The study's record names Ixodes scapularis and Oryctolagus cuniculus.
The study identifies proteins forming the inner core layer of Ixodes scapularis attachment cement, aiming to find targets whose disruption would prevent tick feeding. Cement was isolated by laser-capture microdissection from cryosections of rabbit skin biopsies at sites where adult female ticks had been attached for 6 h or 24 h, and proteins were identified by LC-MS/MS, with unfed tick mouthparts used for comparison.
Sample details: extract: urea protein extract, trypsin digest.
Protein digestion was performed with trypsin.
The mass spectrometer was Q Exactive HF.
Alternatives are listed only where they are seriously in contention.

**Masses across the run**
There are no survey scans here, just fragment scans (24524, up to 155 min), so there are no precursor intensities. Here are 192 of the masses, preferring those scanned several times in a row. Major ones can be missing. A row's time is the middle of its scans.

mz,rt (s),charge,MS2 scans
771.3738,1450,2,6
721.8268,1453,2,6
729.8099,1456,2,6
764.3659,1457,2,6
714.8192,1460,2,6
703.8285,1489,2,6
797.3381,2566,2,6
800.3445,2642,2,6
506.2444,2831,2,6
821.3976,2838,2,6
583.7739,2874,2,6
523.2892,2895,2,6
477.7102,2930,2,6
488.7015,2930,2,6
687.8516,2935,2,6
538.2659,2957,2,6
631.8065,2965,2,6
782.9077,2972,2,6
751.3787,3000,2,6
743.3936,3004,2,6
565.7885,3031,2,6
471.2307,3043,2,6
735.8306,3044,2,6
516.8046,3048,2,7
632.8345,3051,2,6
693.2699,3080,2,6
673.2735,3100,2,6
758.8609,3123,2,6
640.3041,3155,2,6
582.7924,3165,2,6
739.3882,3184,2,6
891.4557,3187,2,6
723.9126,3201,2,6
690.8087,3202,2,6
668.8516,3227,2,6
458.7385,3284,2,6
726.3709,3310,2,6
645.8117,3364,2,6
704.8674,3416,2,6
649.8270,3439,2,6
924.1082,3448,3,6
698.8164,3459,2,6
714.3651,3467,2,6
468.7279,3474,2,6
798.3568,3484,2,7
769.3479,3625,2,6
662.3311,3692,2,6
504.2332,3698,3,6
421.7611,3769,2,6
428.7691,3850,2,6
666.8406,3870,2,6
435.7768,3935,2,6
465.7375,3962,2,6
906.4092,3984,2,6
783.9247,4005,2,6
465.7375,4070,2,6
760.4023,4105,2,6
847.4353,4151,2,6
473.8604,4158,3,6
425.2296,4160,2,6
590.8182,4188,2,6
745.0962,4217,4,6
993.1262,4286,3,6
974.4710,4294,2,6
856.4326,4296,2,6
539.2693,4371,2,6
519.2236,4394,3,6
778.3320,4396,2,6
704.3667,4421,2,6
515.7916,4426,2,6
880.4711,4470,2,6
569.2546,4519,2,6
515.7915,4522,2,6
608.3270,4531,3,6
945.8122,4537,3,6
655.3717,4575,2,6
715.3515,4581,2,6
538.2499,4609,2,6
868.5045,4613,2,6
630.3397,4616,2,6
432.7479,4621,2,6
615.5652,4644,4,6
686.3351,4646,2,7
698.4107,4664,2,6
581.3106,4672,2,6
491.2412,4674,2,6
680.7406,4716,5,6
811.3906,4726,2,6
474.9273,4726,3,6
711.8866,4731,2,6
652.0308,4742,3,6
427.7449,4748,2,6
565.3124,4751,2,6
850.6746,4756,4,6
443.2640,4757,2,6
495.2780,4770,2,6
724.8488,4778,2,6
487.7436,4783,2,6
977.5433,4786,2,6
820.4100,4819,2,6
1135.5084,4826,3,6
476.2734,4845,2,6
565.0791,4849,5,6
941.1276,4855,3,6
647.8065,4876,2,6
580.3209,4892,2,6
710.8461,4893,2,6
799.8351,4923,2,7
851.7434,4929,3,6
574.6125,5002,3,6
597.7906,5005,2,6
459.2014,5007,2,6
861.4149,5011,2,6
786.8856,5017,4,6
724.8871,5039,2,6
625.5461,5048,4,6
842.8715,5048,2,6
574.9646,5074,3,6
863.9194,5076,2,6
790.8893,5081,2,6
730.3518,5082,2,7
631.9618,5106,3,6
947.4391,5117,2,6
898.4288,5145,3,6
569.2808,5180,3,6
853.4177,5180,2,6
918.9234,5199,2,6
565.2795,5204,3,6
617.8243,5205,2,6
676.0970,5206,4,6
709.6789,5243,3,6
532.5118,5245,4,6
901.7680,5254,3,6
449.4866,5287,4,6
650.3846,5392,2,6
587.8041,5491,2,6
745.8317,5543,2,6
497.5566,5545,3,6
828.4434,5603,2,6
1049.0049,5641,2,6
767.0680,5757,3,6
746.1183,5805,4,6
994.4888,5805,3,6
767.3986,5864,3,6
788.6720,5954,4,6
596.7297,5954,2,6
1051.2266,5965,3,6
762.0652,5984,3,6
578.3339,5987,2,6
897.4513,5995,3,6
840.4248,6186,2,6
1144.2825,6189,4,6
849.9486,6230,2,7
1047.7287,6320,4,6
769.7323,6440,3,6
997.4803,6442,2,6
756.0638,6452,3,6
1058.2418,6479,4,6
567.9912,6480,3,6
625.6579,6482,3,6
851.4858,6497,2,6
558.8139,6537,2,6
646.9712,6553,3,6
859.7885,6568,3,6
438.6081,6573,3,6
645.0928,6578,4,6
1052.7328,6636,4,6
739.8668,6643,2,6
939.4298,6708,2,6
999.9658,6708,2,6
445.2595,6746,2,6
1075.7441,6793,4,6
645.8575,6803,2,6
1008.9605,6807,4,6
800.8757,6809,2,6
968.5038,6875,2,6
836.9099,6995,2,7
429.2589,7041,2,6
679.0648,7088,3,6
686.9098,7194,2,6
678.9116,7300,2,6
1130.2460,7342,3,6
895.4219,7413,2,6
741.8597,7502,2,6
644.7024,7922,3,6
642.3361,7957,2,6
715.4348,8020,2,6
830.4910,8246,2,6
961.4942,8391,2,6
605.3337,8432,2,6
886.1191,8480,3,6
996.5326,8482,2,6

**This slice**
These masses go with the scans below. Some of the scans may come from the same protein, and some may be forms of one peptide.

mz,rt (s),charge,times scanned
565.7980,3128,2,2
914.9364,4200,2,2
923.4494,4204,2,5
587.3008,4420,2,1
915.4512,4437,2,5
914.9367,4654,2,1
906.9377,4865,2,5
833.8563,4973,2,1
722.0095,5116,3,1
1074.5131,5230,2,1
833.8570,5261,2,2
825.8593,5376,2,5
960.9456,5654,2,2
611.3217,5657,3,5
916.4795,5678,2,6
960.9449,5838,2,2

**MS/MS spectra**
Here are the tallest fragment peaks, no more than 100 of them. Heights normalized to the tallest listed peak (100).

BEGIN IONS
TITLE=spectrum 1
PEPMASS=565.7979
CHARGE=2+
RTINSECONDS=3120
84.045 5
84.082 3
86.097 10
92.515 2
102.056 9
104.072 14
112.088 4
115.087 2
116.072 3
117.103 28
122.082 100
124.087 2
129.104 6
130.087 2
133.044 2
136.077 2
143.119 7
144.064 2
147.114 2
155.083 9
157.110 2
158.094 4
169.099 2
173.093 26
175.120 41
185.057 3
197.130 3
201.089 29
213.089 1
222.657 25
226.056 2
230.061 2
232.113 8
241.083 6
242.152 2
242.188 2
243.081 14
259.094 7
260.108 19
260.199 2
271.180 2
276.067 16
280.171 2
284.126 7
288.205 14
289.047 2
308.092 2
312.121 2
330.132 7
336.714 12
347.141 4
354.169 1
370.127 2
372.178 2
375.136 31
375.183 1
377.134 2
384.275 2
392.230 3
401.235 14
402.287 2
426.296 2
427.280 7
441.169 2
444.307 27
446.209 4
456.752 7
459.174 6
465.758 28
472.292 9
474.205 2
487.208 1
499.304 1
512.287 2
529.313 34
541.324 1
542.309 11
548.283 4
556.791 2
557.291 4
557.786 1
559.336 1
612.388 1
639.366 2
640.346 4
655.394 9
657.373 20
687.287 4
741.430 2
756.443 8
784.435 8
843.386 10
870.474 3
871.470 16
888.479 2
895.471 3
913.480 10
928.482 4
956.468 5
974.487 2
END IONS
Candidates:
#1 AEEELDRIR [very strong]
Annotation: immonium E-H2O 84.045, immonium L/I 86.097, immonium E 102.056, immonium R-NH3 112.088, y1-H2O 157.110, y1-NH3 158.094, a2 173.093, y1 175.120, b2 201.089, y2-NH3 271.180, y4^2+ 280.171, y2 288.205, b3-H2O 312.121, b3 330.132, y5^2+ 336.714, int EEL-H2O 354.169, int EEL 372.178, y6-H2O^2+ 392.230, y6^2+ 401.235, y3-H2O 426.296, y3-NH3 427.280, b4-H2O 441.169, y3 444.307, y7-H2O^2+ 456.752, b4 459.174, y7^2+ 465.758, int EELD 487.208, y4-H2O 541.324, y4-NH3 542.309, parent-H2O^2+ 556.791, y4 559.336, y5-NH3 655.394, b6 687.287, y6-NH3 784.435, b7 843.386, y7-NH3 913.480, a8 928.482, b8 956.468
Another precursor seems to contribute: VC[+57.0215]DVQGPSIR/2 at m/z 565.79, with b2 260.108, b3 375.136, y4 472.292, b4 474.205, y5 529.313, y6 657.373, y7 756.443, y8 871.470

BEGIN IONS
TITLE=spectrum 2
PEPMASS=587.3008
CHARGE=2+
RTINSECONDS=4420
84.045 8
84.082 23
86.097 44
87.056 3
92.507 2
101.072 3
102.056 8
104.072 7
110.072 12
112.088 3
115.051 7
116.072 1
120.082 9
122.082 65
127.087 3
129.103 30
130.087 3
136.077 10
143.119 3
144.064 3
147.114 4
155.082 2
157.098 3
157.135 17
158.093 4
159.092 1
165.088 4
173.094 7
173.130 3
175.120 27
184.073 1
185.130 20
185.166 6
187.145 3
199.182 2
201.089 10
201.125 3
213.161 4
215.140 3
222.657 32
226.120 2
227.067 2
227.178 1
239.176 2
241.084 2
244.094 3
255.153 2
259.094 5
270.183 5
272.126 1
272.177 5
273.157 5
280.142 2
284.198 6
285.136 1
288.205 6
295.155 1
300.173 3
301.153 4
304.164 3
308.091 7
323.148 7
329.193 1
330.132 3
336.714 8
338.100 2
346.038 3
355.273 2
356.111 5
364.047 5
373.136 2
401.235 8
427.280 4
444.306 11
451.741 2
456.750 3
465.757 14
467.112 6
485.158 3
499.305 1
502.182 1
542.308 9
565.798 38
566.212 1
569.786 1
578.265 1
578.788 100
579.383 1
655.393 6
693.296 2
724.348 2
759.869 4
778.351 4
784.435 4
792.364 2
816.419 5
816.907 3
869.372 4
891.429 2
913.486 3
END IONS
Relative to scan 1, this peptide measures about 43.01 Da heavier. Shared peaks include scan 1's y1, y2, y3, y5^2+, y6^2+ and y7^2+. Shifted by that mass: scan 1's b2 to 244.094, b3 to 373.136, b4 to 502.182.
Candidates:
#1 [+43.0058]-AEEELDRIR [strong]
Annotation: immonium E-H2O 84.045, immonium L/I 86.097, a1 87.056, immonium E 102.056, immonium R-NH3 112.088, b1 115.051, y1-NH3 158.093, y1 175.120, b2 244.094, y2 288.205, y5^2+ 336.714, b3 373.136, y6^2+ 401.235, y3-NH3 427.280, y3 444.306, y7-H2O^2+ 456.750, y7^2+ 465.757, b4 502.182, y4-NH3 542.308, parent-NH3^2+ 578.788, y5-NH3 655.393, y6-NH3 784.435, b7-NH3 869.372, y7-NH3 913.486

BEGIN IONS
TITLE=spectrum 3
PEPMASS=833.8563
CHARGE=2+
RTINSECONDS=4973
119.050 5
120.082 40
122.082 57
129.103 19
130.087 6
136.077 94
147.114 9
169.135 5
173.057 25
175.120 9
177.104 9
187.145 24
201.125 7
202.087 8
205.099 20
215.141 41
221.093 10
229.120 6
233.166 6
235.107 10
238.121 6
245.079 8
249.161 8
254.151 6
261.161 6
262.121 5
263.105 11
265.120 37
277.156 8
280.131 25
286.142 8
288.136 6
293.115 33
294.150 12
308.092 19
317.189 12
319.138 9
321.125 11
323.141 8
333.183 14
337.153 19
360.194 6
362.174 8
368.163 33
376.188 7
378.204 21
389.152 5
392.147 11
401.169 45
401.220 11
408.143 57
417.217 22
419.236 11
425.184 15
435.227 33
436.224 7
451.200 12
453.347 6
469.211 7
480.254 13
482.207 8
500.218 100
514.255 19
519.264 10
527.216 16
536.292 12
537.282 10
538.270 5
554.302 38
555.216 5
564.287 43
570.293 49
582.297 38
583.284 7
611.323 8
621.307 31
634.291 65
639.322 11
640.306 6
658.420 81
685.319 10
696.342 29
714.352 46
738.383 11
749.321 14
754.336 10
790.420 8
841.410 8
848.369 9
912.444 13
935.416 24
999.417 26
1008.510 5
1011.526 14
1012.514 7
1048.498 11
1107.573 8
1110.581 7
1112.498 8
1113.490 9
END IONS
Candidates:
#1 YEDFLSYDPNEM[+15.9949]K [very strong]
Annotation: immonium F 120.082, y1-H2O 129.103, y1-NH3 130.087, immonium Y 136.077, y1 147.114, a2 265.120, b2 293.115, y2 294.150, int DFL 376.188, int EDF 392.147, b3 408.143, a4 527.216, b4 555.216, y5-CH4SO 570.293, y5 634.291, y6-CH4SO 685.319, y6 749.321, y8-CH4SO 935.416, y8 999.417, y9-CH4SO 1048.498, y9 1112.498

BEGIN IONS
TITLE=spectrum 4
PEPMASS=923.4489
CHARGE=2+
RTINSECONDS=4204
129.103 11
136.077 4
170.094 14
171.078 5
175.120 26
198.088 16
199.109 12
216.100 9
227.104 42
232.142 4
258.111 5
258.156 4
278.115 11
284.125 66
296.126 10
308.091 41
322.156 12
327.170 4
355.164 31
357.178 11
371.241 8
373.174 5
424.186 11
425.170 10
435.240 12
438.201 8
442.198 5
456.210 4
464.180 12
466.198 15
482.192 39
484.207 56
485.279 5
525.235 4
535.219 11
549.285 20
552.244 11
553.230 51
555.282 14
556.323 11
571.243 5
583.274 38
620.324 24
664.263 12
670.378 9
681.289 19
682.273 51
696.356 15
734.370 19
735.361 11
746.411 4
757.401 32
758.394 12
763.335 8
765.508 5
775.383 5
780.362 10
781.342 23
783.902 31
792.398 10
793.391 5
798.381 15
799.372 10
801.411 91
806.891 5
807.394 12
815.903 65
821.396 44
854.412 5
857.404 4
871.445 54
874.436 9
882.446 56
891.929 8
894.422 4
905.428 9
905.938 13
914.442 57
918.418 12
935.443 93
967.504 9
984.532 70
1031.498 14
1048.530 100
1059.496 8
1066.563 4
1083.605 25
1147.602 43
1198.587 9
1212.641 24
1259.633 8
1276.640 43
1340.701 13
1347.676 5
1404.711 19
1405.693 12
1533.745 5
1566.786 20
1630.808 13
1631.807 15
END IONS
Candidates:
#1 QSPEGAEVLNSNANLM[+15.9949]R [very strong]
Annotation: y1 175.120, b2-H2O 198.088, int PE-CO 199.109, b2 216.100, int PE 227.104, int EGA 258.111, y2-CH4SO 258.156, int PEG 284.125, b3-NH3 296.126, y2 322.156, int PEGA 355.164, int GAEV 357.178, y3-CH4SO 371.241, b4-H2O 424.186, b4-NH3 425.170, y3 435.240, b4 442.198, b5-NH3 482.192, int PEGAE 484.207, y4 549.285, b6-H2O 552.244, b6-NH3 553.230, y5-CH4SO 556.323, int PEGAEV 583.274, y5 620.324, b7-H2O 681.289, b7-NH3 682.273, y6 734.370, y7-CH4SO 757.401, b8-H2O 780.362, b8-NH3 781.342, y15-CH4SO^2+ 783.902, y15-H2O^2+ 806.891, y15-NH3^2+ 807.394, y15^2+ 815.903, y7 821.396, y8-CH4SO 871.445, b9-NH3 894.422, parent-H2O^2+ 914.442, y8-NH3 918.418, y8 935.443, y9-CH4SO 984.532, y9-NH3 1031.498, y9 1048.530, y10-CH4SO 1083.605, y10 1147.602, y11-CH4SO 1212.641, y11 1276.640, y13-CH4SO 1340.701, y12 1347.676, y13 1404.711, y14 1533.745, y15 1630.808, y15 M+1 1631.807

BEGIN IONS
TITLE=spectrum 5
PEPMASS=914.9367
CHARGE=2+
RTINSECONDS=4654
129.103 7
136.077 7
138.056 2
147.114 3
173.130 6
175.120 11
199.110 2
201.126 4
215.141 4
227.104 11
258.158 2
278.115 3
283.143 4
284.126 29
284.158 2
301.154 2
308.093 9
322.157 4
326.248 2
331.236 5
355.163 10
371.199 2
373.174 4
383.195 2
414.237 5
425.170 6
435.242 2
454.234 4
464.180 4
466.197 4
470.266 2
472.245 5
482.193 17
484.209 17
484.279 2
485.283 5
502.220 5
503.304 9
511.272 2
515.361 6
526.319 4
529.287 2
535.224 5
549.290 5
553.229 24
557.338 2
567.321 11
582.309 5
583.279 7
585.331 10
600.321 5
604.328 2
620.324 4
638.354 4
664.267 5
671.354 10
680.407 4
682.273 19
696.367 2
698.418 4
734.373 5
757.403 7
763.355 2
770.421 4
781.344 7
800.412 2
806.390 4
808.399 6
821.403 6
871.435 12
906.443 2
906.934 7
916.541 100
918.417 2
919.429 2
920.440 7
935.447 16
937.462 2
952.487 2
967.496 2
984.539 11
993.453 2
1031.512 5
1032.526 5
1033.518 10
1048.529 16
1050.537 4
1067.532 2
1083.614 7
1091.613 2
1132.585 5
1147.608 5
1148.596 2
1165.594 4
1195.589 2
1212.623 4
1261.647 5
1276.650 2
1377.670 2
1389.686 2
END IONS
Relative to scan 4, this peptide measures about 17.02 Da lighter. Recurring here: scan 4's y4, y5, y6, y7, y8, y9, y10 and y11. Moved by the same mass: scan 4's b4 to 425.170.
Candidates:
#1 [-17.0265]-QSPEGAEVLNSNANLM[+15.9949]R [very strong]
Annotation: y1 175.120, y2-CH4SO 258.158, b3-H2O 278.115, int PEG 284.126, y2 322.157, int PEGA 355.163, int VLNS 414.237, b4 425.170, y3 435.242, b5-H2O 464.180, b5 482.193, int PEGAE 484.209, b6-H2O 535.224, y4 549.290, b6 553.229, int PEGAEV 583.279, y5 620.324, b7-H2O 664.267, b7 682.273, y6 734.373, y7-CH4SO 757.403, b8 781.344, y7 821.403, y8-NH3 918.417, y8-NH3 M+1 919.429, y8 935.447, y9-NH3 1031.512, y9 1048.529, y10 1147.608, y11 1276.650

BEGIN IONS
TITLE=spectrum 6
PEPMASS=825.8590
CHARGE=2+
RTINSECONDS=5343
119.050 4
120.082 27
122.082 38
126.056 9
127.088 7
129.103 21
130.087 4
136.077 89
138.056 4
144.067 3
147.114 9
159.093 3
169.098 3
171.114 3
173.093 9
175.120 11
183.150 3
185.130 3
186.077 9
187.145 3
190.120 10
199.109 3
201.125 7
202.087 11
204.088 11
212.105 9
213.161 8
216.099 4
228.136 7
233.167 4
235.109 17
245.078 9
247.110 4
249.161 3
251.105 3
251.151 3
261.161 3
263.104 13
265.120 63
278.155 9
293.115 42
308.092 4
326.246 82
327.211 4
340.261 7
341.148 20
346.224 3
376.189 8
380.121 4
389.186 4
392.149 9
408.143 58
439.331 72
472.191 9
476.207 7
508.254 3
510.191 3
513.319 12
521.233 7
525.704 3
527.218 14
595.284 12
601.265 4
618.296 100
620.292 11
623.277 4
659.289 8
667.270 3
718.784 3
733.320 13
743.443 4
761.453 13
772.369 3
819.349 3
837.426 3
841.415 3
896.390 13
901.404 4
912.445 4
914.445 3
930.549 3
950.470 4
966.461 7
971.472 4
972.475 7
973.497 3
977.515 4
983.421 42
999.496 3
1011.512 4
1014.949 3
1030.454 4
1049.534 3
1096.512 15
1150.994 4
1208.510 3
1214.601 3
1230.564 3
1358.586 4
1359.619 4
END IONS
Relative to scan 3, this peptide measures about 15.99 Da lighter. The peaks in common include that scan's b2, b3 and y1. Shifted by that mass: that scan's y2 to 278.155, y5 to 618.296, y6 to 733.320, y8 to 983.421, y9 to 1096.512.
Candidates:
#1 YEDFLSYDPNEMK [very strong]
Annotation: immonium F 120.082, y1-H2O 129.103, y1-NH3 130.087, immonium Y 136.077, y1 147.114, int LS 201.125, int PN 212.105, int FL-CO 233.167, int DF-CO 235.109, int ED 245.078, int SY 251.105, int FL 261.161, int DF 263.104, a2 265.120, y2 278.155, b2 293.115, int PNE 341.148, int DFL 376.189, y3-H2O 389.186, int EDF 392.149, b3 408.143, int PNEM 472.191, y5-NH3 601.265, y5 618.296, y6 733.320, y7 896.390, y8 983.421, y9 1096.512, y11 1358.586

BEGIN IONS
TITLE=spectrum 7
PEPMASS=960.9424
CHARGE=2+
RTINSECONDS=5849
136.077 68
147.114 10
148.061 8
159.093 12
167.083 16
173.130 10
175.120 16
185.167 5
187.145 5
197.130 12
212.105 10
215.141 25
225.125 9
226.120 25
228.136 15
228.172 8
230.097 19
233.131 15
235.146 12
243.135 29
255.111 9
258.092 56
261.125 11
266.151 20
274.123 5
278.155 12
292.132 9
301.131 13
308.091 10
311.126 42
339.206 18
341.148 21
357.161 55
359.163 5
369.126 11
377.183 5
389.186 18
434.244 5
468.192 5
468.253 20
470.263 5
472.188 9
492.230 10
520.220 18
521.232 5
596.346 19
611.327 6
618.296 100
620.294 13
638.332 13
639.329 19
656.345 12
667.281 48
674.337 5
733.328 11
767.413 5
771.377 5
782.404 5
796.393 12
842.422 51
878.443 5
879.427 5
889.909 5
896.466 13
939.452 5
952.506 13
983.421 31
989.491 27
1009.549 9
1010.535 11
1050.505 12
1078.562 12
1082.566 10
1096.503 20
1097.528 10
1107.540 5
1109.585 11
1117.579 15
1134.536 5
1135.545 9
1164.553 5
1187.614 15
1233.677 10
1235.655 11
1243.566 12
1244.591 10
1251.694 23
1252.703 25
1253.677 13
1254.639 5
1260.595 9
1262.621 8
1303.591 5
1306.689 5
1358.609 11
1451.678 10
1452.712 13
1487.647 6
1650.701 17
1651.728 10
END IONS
Against scan 6, this peptide measures about 270.17 Da heavier. The peaks in common include that scan's y1, y2, y5, y6, y8, y9 and y11.
Candidates:
#1 [+43.0058]-VKYEDFLSYDPNEMK [moderate]
#2 VK[+43.0058]YEDFLSYDPNEMK [very weak]
Annotation under the best match: immonium Y 136.077, y1 147.114, y2-NH3 261.125, y2 278.155, int PNE 341.148, y3-H2O 389.186, b3 434.244, int PNEM 472.188, y5 618.296, y6 733.328, y14^2+ 889.909, y8 983.421, y9 1096.503, y10 1243.566, b10 1303.591, y11 1358.609, y12 1487.647, y13 1650.701

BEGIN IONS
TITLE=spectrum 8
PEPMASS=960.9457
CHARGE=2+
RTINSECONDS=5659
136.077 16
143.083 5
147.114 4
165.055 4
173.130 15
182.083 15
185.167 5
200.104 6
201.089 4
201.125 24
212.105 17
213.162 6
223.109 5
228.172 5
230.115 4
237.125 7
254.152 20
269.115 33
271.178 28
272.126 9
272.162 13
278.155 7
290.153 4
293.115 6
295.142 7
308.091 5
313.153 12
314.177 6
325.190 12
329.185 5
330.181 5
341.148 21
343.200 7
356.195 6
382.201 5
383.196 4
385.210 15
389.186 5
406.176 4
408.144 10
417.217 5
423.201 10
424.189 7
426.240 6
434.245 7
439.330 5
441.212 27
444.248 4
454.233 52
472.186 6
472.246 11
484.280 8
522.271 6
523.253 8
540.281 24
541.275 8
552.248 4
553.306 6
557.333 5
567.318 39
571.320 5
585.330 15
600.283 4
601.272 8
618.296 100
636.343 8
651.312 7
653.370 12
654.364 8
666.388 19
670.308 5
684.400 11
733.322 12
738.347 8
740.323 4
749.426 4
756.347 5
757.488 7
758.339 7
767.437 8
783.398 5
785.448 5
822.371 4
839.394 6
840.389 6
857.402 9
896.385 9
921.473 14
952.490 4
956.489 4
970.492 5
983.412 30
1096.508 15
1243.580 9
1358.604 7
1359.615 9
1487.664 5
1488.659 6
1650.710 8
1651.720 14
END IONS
Compared with scan 6, the neutral mass is about 270.17 Da heavier. Recurring here: scan 6's y1, y2, y5, y6, y7, y8, y9 and y11.
Candidates:
#1 VK[+43.0058]YEDFLSYDPNEMK [weak]
#2 [+43.0058]-VKYEDFLSYDPNEMK [very weak]
Annotation under the best match: immonium Y 136.077, y1 147.114, b2-NH3 254.152, b2 271.178, y2 278.155, int PNE 341.148, y3-H2O 389.186, int YED 408.144, b3-NH3 417.217, b3 434.245, int PNEM 472.186, y5-H2O 600.283, y5-NH3 601.272, y5 618.296, y6 733.322, b13^2+ 822.371, y7 896.385, y8 983.412, y9 1096.508, y10 1243.580, y11 1358.604, y11 M+1 1359.615, y13 1650.710, y13 M+1 1651.720

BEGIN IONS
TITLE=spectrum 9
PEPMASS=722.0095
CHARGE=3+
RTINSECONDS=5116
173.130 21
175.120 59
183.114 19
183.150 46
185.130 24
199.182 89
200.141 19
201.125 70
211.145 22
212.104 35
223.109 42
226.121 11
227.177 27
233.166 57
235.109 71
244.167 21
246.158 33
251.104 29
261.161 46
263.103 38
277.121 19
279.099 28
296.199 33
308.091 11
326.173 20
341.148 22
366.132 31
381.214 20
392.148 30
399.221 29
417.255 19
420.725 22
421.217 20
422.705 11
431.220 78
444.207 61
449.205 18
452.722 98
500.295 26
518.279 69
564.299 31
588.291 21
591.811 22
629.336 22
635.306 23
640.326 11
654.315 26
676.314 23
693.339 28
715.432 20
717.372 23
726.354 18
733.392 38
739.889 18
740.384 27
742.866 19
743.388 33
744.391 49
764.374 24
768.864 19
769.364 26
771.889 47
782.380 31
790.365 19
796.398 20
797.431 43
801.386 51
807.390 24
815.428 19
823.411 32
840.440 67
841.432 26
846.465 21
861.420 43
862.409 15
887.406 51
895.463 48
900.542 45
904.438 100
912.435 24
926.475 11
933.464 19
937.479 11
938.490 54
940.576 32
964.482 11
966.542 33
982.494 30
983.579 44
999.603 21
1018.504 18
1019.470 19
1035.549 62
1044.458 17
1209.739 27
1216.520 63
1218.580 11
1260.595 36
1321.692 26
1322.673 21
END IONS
Candidates:
#1 VKYEDFLSYDPNEM[+15.9949]K[+43.0058]AR [strong]
Annotation: y1 175.120, b2-NH3 211.145, y2 246.158, int PNE 341.148, int SYD 366.132, int EDF 392.148, y3 417.255, y7-CH4SO^2+ 420.725, y7-NH3^2+ 444.207, y7^2+ 452.722, y4-CH4SO 500.295, y4 564.299, b5 635.306, y5-NH3 676.314, y5 693.339, y6-CH4SO 743.388, b6-H2O 764.374, b6 782.380, y6-NH3 790.365, y6 807.390, y7-CH4SO 840.440, y14^2+ 887.406, b7 895.463, y7 904.438, b8-H2O 964.482, b8 982.494, y8 1019.470, b10 1260.595

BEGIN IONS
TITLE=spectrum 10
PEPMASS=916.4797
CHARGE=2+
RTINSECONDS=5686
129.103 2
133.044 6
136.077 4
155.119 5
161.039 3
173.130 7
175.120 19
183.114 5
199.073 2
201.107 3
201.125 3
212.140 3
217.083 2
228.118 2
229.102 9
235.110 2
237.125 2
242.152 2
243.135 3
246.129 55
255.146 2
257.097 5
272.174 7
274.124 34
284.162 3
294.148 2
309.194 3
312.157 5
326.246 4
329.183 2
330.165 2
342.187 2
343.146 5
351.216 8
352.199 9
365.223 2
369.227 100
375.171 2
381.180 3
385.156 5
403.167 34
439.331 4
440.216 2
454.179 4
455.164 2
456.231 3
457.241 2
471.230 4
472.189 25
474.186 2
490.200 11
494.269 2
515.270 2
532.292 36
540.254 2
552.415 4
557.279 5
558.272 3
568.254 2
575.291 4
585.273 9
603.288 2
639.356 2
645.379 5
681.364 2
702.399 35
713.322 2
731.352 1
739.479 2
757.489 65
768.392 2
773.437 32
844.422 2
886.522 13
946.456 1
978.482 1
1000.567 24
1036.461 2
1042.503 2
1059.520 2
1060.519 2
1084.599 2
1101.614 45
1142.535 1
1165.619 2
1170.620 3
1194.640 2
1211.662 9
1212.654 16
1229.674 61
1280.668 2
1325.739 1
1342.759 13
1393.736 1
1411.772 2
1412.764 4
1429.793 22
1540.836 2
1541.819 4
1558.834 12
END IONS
Candidates:
#1 C[+57.0215]LESIQTNLAGLYPPR [very strong]
Annotation: a1 133.044, immonium Y 136.077, int SI-CO 173.130, y1 175.120, int SI-H2O 183.114, int ES-H2O 199.073, int SI 201.125, int ES 217.083, int IQ 242.152, int LE 243.135, a2 246.129, y2-NH3 255.146, y2 272.174, b2 274.124, int SIQ 329.183, y3-H2O 351.216, y3-NH3 352.199, y3 369.227, a3 375.171, b3-H2O 385.156, b3 403.167, int IQTN 457.241, b4-H2O 472.189, b4 490.200, y4-NH3 515.270, y4 532.292, a5 575.291, b5-H2O 585.273, b5 603.288, y5 645.379, y6 702.399, b6 731.352, y7 773.437, y8 886.522, y9 1000.567, b9-NH3 1042.503, b9 1059.520, b9 M+1 1060.519, y10 1101.614, y11-H2O 1211.662, y11-NH3 1212.654, y11 1229.674, y12-NH3 1325.739, y12 1342.759, y13-H2O 1411.772, y13-NH3 1412.764, y13 1429.793, y14-H2O 1540.836, y14-NH3 1541.819, y14 1558.834

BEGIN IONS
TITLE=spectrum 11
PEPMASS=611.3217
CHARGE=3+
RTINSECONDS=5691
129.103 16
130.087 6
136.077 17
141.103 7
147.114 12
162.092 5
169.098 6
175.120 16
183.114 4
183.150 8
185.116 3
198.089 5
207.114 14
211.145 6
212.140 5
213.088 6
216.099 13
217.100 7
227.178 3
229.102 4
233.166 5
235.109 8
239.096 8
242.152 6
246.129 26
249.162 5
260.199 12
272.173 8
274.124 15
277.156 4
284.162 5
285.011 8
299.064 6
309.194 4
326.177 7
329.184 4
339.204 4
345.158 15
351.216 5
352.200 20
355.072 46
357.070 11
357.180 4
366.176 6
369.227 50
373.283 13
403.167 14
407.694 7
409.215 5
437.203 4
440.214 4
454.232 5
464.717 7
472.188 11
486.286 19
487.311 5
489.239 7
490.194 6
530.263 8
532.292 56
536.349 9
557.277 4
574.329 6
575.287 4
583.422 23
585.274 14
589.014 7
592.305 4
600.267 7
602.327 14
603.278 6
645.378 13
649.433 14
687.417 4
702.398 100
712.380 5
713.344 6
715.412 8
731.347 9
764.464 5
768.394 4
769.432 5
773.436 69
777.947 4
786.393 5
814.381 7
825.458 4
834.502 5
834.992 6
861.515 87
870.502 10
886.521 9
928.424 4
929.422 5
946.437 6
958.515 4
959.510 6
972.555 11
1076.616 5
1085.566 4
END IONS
The same neutral mass as scan 10, in a different charge state and at about the same time. Recurring here: scan 10's y1, y2, y3, y4, y5, y6, y7 and y8.
Candidates:
#1 C[+57.0215]LESIQTNLAGLYPPR [very strong]
Annotation: immonium Y 136.077, y1 175.120, y3^2+ 185.116, int TN-H2O 198.089, int TN 216.099, int IQ 242.152, a2 246.129, int LY-CO 249.162, y2 272.173, b2 274.124, int LY 277.156, int SIQ 329.184, y3-H2O 351.216, y3-NH3 352.200, y3 369.227, b3 403.167, b4-H2O 472.188, y4 532.292, b5-H2O 585.274, y5 645.378, y6 702.398, b6 731.347, y7 773.436, b7-H2O 814.381, y8 886.521, b8-H2O 928.424, b8-H2O M+1 929.422, b8 946.437

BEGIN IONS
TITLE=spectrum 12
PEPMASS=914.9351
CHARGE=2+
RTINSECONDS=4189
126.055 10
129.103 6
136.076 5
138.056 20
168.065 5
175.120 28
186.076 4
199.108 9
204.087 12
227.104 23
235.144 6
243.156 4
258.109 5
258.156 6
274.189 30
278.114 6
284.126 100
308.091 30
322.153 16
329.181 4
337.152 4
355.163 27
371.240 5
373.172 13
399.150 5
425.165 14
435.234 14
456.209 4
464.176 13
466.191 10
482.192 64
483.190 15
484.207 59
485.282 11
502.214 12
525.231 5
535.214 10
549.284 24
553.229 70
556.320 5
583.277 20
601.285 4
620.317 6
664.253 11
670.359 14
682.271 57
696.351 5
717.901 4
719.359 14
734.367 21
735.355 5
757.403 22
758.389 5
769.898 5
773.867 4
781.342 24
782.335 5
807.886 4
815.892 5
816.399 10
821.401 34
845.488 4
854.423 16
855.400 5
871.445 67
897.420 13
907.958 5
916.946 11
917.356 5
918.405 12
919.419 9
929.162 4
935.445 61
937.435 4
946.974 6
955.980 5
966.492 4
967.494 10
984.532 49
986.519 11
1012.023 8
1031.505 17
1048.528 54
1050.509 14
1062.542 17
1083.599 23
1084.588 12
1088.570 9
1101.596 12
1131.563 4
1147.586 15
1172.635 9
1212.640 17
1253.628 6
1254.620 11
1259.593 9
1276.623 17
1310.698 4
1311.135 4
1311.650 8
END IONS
Same precursor as scan 5, but 8 min earlier. Recurring here: scan 5's y4, y5, y6, y7, y8, y9, y10 and y11.
Candidates:
#1 [-17.0265]-QSPEGAEVLNSNANLM[+15.9949]R [very strong]
Annotation: y1 175.120, int EGA 258.109, y2-CH4SO 258.156, b3-H2O 278.114, int PEG 284.126, y2 322.153, int PEGA 355.163, y3-CH4SO 371.240, b4 425.165, y3 435.234, b5-H2O 464.176, b5 482.192, int PEGAE 484.207, y4-CH4SO 485.282, a6 525.231, b6-H2O 535.214, y4 549.284, b6 553.229, y5-CH4SO 556.320, int PEGAEV 583.277, y5 620.317, b7-H2O 664.253, b7 682.271, y6 734.367, y7-CH4SO 757.403, b8 781.342, y15^2+ 815.892, y15^2+ M+1 816.399, y7 821.401, y8-CH4SO 871.445, y8-NH3 918.405, y8 935.445, y9-CH4SO 984.532, y9-NH3 1031.505, y9 1048.528, y10-CH4SO 1083.599, y10 1147.586, y11-CH4SO 1212.640, y11-NH3 1259.593, y11 1276.623

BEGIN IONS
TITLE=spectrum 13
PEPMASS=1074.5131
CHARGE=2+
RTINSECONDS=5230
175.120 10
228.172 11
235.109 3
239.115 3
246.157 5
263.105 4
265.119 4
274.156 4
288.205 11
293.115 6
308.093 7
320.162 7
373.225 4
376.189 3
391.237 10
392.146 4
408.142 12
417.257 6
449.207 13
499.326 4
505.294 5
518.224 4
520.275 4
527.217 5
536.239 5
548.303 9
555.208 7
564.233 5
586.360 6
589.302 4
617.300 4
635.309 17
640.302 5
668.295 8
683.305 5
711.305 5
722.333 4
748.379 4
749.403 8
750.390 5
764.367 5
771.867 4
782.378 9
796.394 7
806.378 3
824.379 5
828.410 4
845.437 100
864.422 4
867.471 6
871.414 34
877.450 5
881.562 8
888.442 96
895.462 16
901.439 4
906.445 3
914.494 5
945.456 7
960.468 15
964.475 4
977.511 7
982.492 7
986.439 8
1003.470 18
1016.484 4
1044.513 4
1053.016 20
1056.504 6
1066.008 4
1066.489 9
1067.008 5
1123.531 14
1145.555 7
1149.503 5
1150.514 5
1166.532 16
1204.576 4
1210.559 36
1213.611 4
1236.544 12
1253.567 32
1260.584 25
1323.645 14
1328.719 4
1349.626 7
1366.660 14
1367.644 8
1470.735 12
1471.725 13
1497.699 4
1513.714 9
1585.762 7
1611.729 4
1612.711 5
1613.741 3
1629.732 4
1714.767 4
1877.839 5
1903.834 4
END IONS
Compared with scan 9, the neutral mass is about 16.00 Da lighter. Shared peaks include that scan's b5, b6, b7, b8, b10, y1, y2 and y3. Shifted by that mass: scan 9's y4 to 548.303, y7 to 888.442, y8 to 1003.470.
Candidates:
#1 VKYEDFLSYDPNEMK[+43.0058]AR [strong]
Annotation: y1 175.120, b2 228.172, int DF-CO 235.109, y2 246.157, int DF 263.105, int YE-CO 265.119, int YE 293.115, b3-H2O 373.225, int DFL 376.189, b3 391.237, int EDF 392.146, int YED 408.142, y3 417.257, b4 520.275, int KYED 536.239, y4 548.303, int YEDF 555.208, b5-H2O 617.300, b5 635.309, b6-H2O 764.367, b6 782.378, a7 867.471, y7-NH3 871.414, b7-H2O 877.450, y7 888.442, b7 895.462, b8-H2O 964.475, b8 982.492, y8-NH3 986.439, y8 1003.470, parent-NH3^2+ 1066.008, b9 1145.555, y9-NH3 1149.503, y9-NH3 M+1 1150.514, y9 1166.532, y10-NH3 1236.544, y10 1253.567, b10 1260.584, y11-NH3 1349.626, y11 1366.660, y12 1513.714, y13-NH3 1611.729, y15-NH3 1903.834

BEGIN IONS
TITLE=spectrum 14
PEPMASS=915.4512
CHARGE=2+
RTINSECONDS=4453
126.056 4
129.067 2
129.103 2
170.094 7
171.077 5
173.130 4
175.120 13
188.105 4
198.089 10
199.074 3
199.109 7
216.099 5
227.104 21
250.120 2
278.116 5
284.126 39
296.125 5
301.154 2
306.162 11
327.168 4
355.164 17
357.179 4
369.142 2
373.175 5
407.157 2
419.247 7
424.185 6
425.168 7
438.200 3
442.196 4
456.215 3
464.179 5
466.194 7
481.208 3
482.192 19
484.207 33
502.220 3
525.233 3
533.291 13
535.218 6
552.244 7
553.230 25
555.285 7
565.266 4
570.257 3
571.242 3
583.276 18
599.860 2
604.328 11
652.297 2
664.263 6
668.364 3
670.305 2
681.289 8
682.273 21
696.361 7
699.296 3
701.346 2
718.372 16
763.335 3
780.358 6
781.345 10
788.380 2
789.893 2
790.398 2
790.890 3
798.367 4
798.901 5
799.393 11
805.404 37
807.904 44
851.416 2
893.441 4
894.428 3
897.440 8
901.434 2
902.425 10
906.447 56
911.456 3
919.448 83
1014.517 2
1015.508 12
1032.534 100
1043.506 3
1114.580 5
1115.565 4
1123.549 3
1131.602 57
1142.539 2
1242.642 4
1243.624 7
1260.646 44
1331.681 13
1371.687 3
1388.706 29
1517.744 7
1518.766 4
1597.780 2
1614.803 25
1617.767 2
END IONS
Compared with scan 4, the neutral mass is about 16.00 Da lighter. Recurring here: that scan's b2, b4 and y1. Shifted by that mass: scan 4's y2 to 306.162, y3 to 419.247, y4 to 533.291, y5 to 604.328, y6 to 718.372.
Candidates:
#1 QSPEGAEVLNSNANLMR [very strong]
Annotation: int GA 129.067, y1 175.120, a2 188.105, b2-H2O 198.089, b2-NH3 199.074, int PE-CO 199.109, b2 216.099, int PE 227.104, int PEG 284.126, b3-NH3 296.125, y2 306.162, int PEGA 355.164, int GAEV 357.179, y3 419.247, b4-H2O 424.185, b4-NH3 425.168, b4 442.196, b5-H2O 481.208, b5-NH3 482.192, int PEGAE 484.207, y4 533.291, b6-H2O 552.244, b6-NH3 553.230, b6 570.257, int PEGAEV 583.276, y5 604.328, b7-H2O 681.289, b7-NH3 682.273, b7 699.296, y6-NH3 701.346, y6 718.372, b8-H2O 780.358, b8-NH3 781.345, y7-NH3 788.380, b8 798.367, y15-H2O^2+ 798.901, y15-NH3^2+ 799.393, y7 805.404, y15^2+ 807.904, y16^2+ 851.416, b9-H2O 893.441, b9-NH3 894.428, y8-H2O 901.434, y8-NH3 902.425, parent-H2O^2+ 906.447, b9 911.456, y8 919.448, y9-H2O 1014.517, y9-NH3 1015.508, y9 1032.534, y10-NH3 1114.580, y10 1131.602, y11-H2O 1242.642, y11-NH3 1243.624, y11 1260.646, y12 1331.681, y13-NH3 1371.687, y13 1388.706, y14 1517.744, y15-NH3 1597.780, y15 1614.803

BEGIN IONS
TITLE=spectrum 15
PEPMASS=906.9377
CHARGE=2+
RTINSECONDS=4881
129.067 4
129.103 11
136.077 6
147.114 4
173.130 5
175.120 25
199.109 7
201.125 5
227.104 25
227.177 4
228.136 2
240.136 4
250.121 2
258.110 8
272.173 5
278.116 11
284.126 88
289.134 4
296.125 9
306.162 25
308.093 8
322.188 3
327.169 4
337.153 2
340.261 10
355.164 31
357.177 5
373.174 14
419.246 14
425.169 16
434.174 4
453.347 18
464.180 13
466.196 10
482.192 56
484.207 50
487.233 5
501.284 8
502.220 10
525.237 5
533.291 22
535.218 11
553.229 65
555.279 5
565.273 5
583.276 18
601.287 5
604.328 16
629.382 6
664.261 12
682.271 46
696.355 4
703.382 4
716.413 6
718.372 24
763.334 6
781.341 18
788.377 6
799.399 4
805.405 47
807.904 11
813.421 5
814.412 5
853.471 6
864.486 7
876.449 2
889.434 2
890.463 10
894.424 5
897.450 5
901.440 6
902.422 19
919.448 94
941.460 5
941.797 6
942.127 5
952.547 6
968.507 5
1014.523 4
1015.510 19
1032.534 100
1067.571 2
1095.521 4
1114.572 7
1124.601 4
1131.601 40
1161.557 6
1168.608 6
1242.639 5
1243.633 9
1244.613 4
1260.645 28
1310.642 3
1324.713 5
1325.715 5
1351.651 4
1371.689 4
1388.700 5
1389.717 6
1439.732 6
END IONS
Against scan 12, the neutral mass is about 15.99 Da lighter. Shared peaks include scan 12's b4, b5, b6, b7, b8 and y1. Moved by the same mass: that scan's y2 to 306.162, y3 to 419.246, y4 to 533.291, y5 to 604.328, y6 to 718.372.
Candidates:
#1 [-17.0265]-QSPEGAEVLNSNANLMR [very strong]
Annotation: int GA 129.067, y1 175.120, int PE-CO 199.109, int PE 227.104, int LN 228.136, int EGA 258.110, b3-H2O 278.116, int PEG 284.126, y2-NH3 289.134, b3 296.125, y2 306.162, int PEGA 355.164, int GAEV 357.177, y3 419.246, b4 425.169, b5-H2O 464.180, b5 482.192, int PEGAE 484.207, a6 525.237, y4 533.291, b6-H2O 535.218, b6 553.229, int PEGAEV 583.276, y5 604.328, b7-H2O 664.261, b7 682.271, y6 718.372, b8-H2O 763.334, b8 781.341, y7-NH3 788.377, y7 805.405, y15^2+ 807.904, b9 894.424, y8-H2O 901.440, y8-NH3 902.422, y8 919.448, y9-H2O 1014.523, y9-NH3 1015.510, y9 1032.534, y10-NH3 1114.572, y10 1131.601, y11-H2O 1242.639, y11 1260.645, y13-NH3 1371.689, y13 1388.700

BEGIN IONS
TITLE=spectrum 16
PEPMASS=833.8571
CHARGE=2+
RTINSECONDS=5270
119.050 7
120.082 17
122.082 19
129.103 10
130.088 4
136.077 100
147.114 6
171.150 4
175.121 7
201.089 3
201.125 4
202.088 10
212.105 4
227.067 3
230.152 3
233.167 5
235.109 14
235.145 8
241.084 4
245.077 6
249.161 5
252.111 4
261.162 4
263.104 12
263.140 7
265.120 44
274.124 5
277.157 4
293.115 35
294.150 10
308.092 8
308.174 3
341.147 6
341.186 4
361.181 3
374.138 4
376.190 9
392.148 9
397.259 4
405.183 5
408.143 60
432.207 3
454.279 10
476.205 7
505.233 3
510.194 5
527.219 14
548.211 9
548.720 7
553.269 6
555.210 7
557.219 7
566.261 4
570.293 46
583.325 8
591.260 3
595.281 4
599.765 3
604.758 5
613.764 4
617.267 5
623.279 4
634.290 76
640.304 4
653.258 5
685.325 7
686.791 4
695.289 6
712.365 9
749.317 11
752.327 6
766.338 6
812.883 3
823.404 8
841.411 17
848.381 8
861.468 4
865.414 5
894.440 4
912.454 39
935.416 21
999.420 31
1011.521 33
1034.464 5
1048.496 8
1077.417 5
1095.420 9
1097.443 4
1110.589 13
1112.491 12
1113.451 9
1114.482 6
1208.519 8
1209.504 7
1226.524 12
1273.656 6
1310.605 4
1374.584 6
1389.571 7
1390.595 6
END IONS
The same precursor as scan 3, but 5 min later. Recurring here: that scan's b3, b4, y1, y2, y5, y6, y8 and y9.
Candidates:
#1 YEDFLSYDPNEM[+15.9949]K [very strong]
Annotation: immonium F 120.082, y1-H2O 129.103, y1-NH3 130.088, immonium Y 136.077, y1 147.114, int LS 201.125, int PN 212.105, int ED-H2O 227.067, y2-CH4SO 230.152, int FL-CO 233.167, int DF-CO 235.109, int ED 245.077, int FL 261.162, int DF 263.104, a2 265.120, b2 293.115, y2 294.150, int PNE 341.147, int EDF-H2O 374.138, int DFL 376.190, int EDF 392.148, y3-H2O 405.183, b3 408.143, int EDFL 505.233, a4 527.219, b4 555.210, y5-CH4SO 570.293, y5-NH3 617.267, y5 634.290, y6 749.317, y12^2+ 752.327, y7-CH4SO 848.381, y8-CH4SO 935.416, y8 999.420, y9-CH4SO 1048.496, y9 1112.491, y11-CH4SO 1310.605, y11 1374.584
Another precursor seems to contribute: EEGLHGNC[+57.0215]DTLYVVAEEEGHLK/3 at m/z 833.73, with y3 397.259, y4 454.279, b5 566.261, y5 583.325, b6 623.279, y6 712.365, y7 841.411, y8 912.454, y9 1011.521, y10 1110.589, b11 1226.524, y11 1273.656

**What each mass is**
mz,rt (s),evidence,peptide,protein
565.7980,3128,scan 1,AEEELDRIR,"Lysosomal acid phosphatase, putative (B7PCV9)"
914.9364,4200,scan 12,[-17.0265]-QSPEGAEVLNSNANLM[+15.9949]R,"Lysosomal acid phosphatase, putative (B7PCV9)"
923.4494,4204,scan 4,QSPEGAEVLNSNANLM[+15.9949]R,"Lysosomal acid phosphatase, putative (B7PCV9)"
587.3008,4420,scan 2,[+43.0058]-AEEELDRIR,"Lysosomal acid phosphatase, putative (B7PCV9)"
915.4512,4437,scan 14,QSPEGAEVLNSNANLMR,"Lysosomal acid phosphatase, putative (B7PCV9)"
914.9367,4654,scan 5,[-17.0265]-QSPEGAEVLNSNANLM[+15.9949]R,"Lysosomal acid phosphatase, putative (B7PCV9)"
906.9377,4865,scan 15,[-17.0265]-QSPEGAEVLNSNANLMR,"Lysosomal acid phosphatase, putative (B7PCV9)"
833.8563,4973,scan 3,YEDFLSYDPNEM[+15.9949]K,"Lysosomal acid phosphatase, putative (B7PCV9)"
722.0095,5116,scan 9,VKYEDFLSYDPNEM[+15.9949]K[+43.0058]AR,"Lysosomal acid phosphatase, putative (B7PCV9)"
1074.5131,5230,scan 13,VKYEDFLSYDPNEMK[+43.0058]AR,"Lysosomal acid phosphatase, putative (B7PCV9)"
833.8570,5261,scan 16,YEDFLSYDPNEM[+15.9949]K,"Lysosomal acid phosphatase, putative (B7PCV9)"
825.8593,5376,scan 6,YEDFLSYDPNEMK,"Lysosomal acid phosphatase, putative (B7PCV9)"
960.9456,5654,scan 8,VK[+43.0058]YEDFLSYDPNEMK (site uncertain),"Lysosomal acid phosphatase, putative (B7PCV9)"
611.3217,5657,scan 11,C[+57.0215]LESIQTNLAGLYPPR,"Lysosomal acid phosphatase, putative (B7PCV9)"
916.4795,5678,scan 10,C[+57.0215]LESIQTNLAGLYPPR,"Lysosomal acid phosphatase, putative (B7PCV9)"
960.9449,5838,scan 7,[+43.0058]-VKYEDFLSYDPNEMK (site uncertain),"Lysosomal acid phosphatase, putative (B7PCV9)"

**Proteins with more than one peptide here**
- Scans 1, 2, 3, 4, 5, 6, 7, 8, 9, 10, 11, 12, 13, 14, 15 and 16: 6 peptides of Lysosomal acid phosphatase, putative (8028036, B7PCV9). These scans cover residues 81-97, 104-119 and 155-180 of its 373 residues.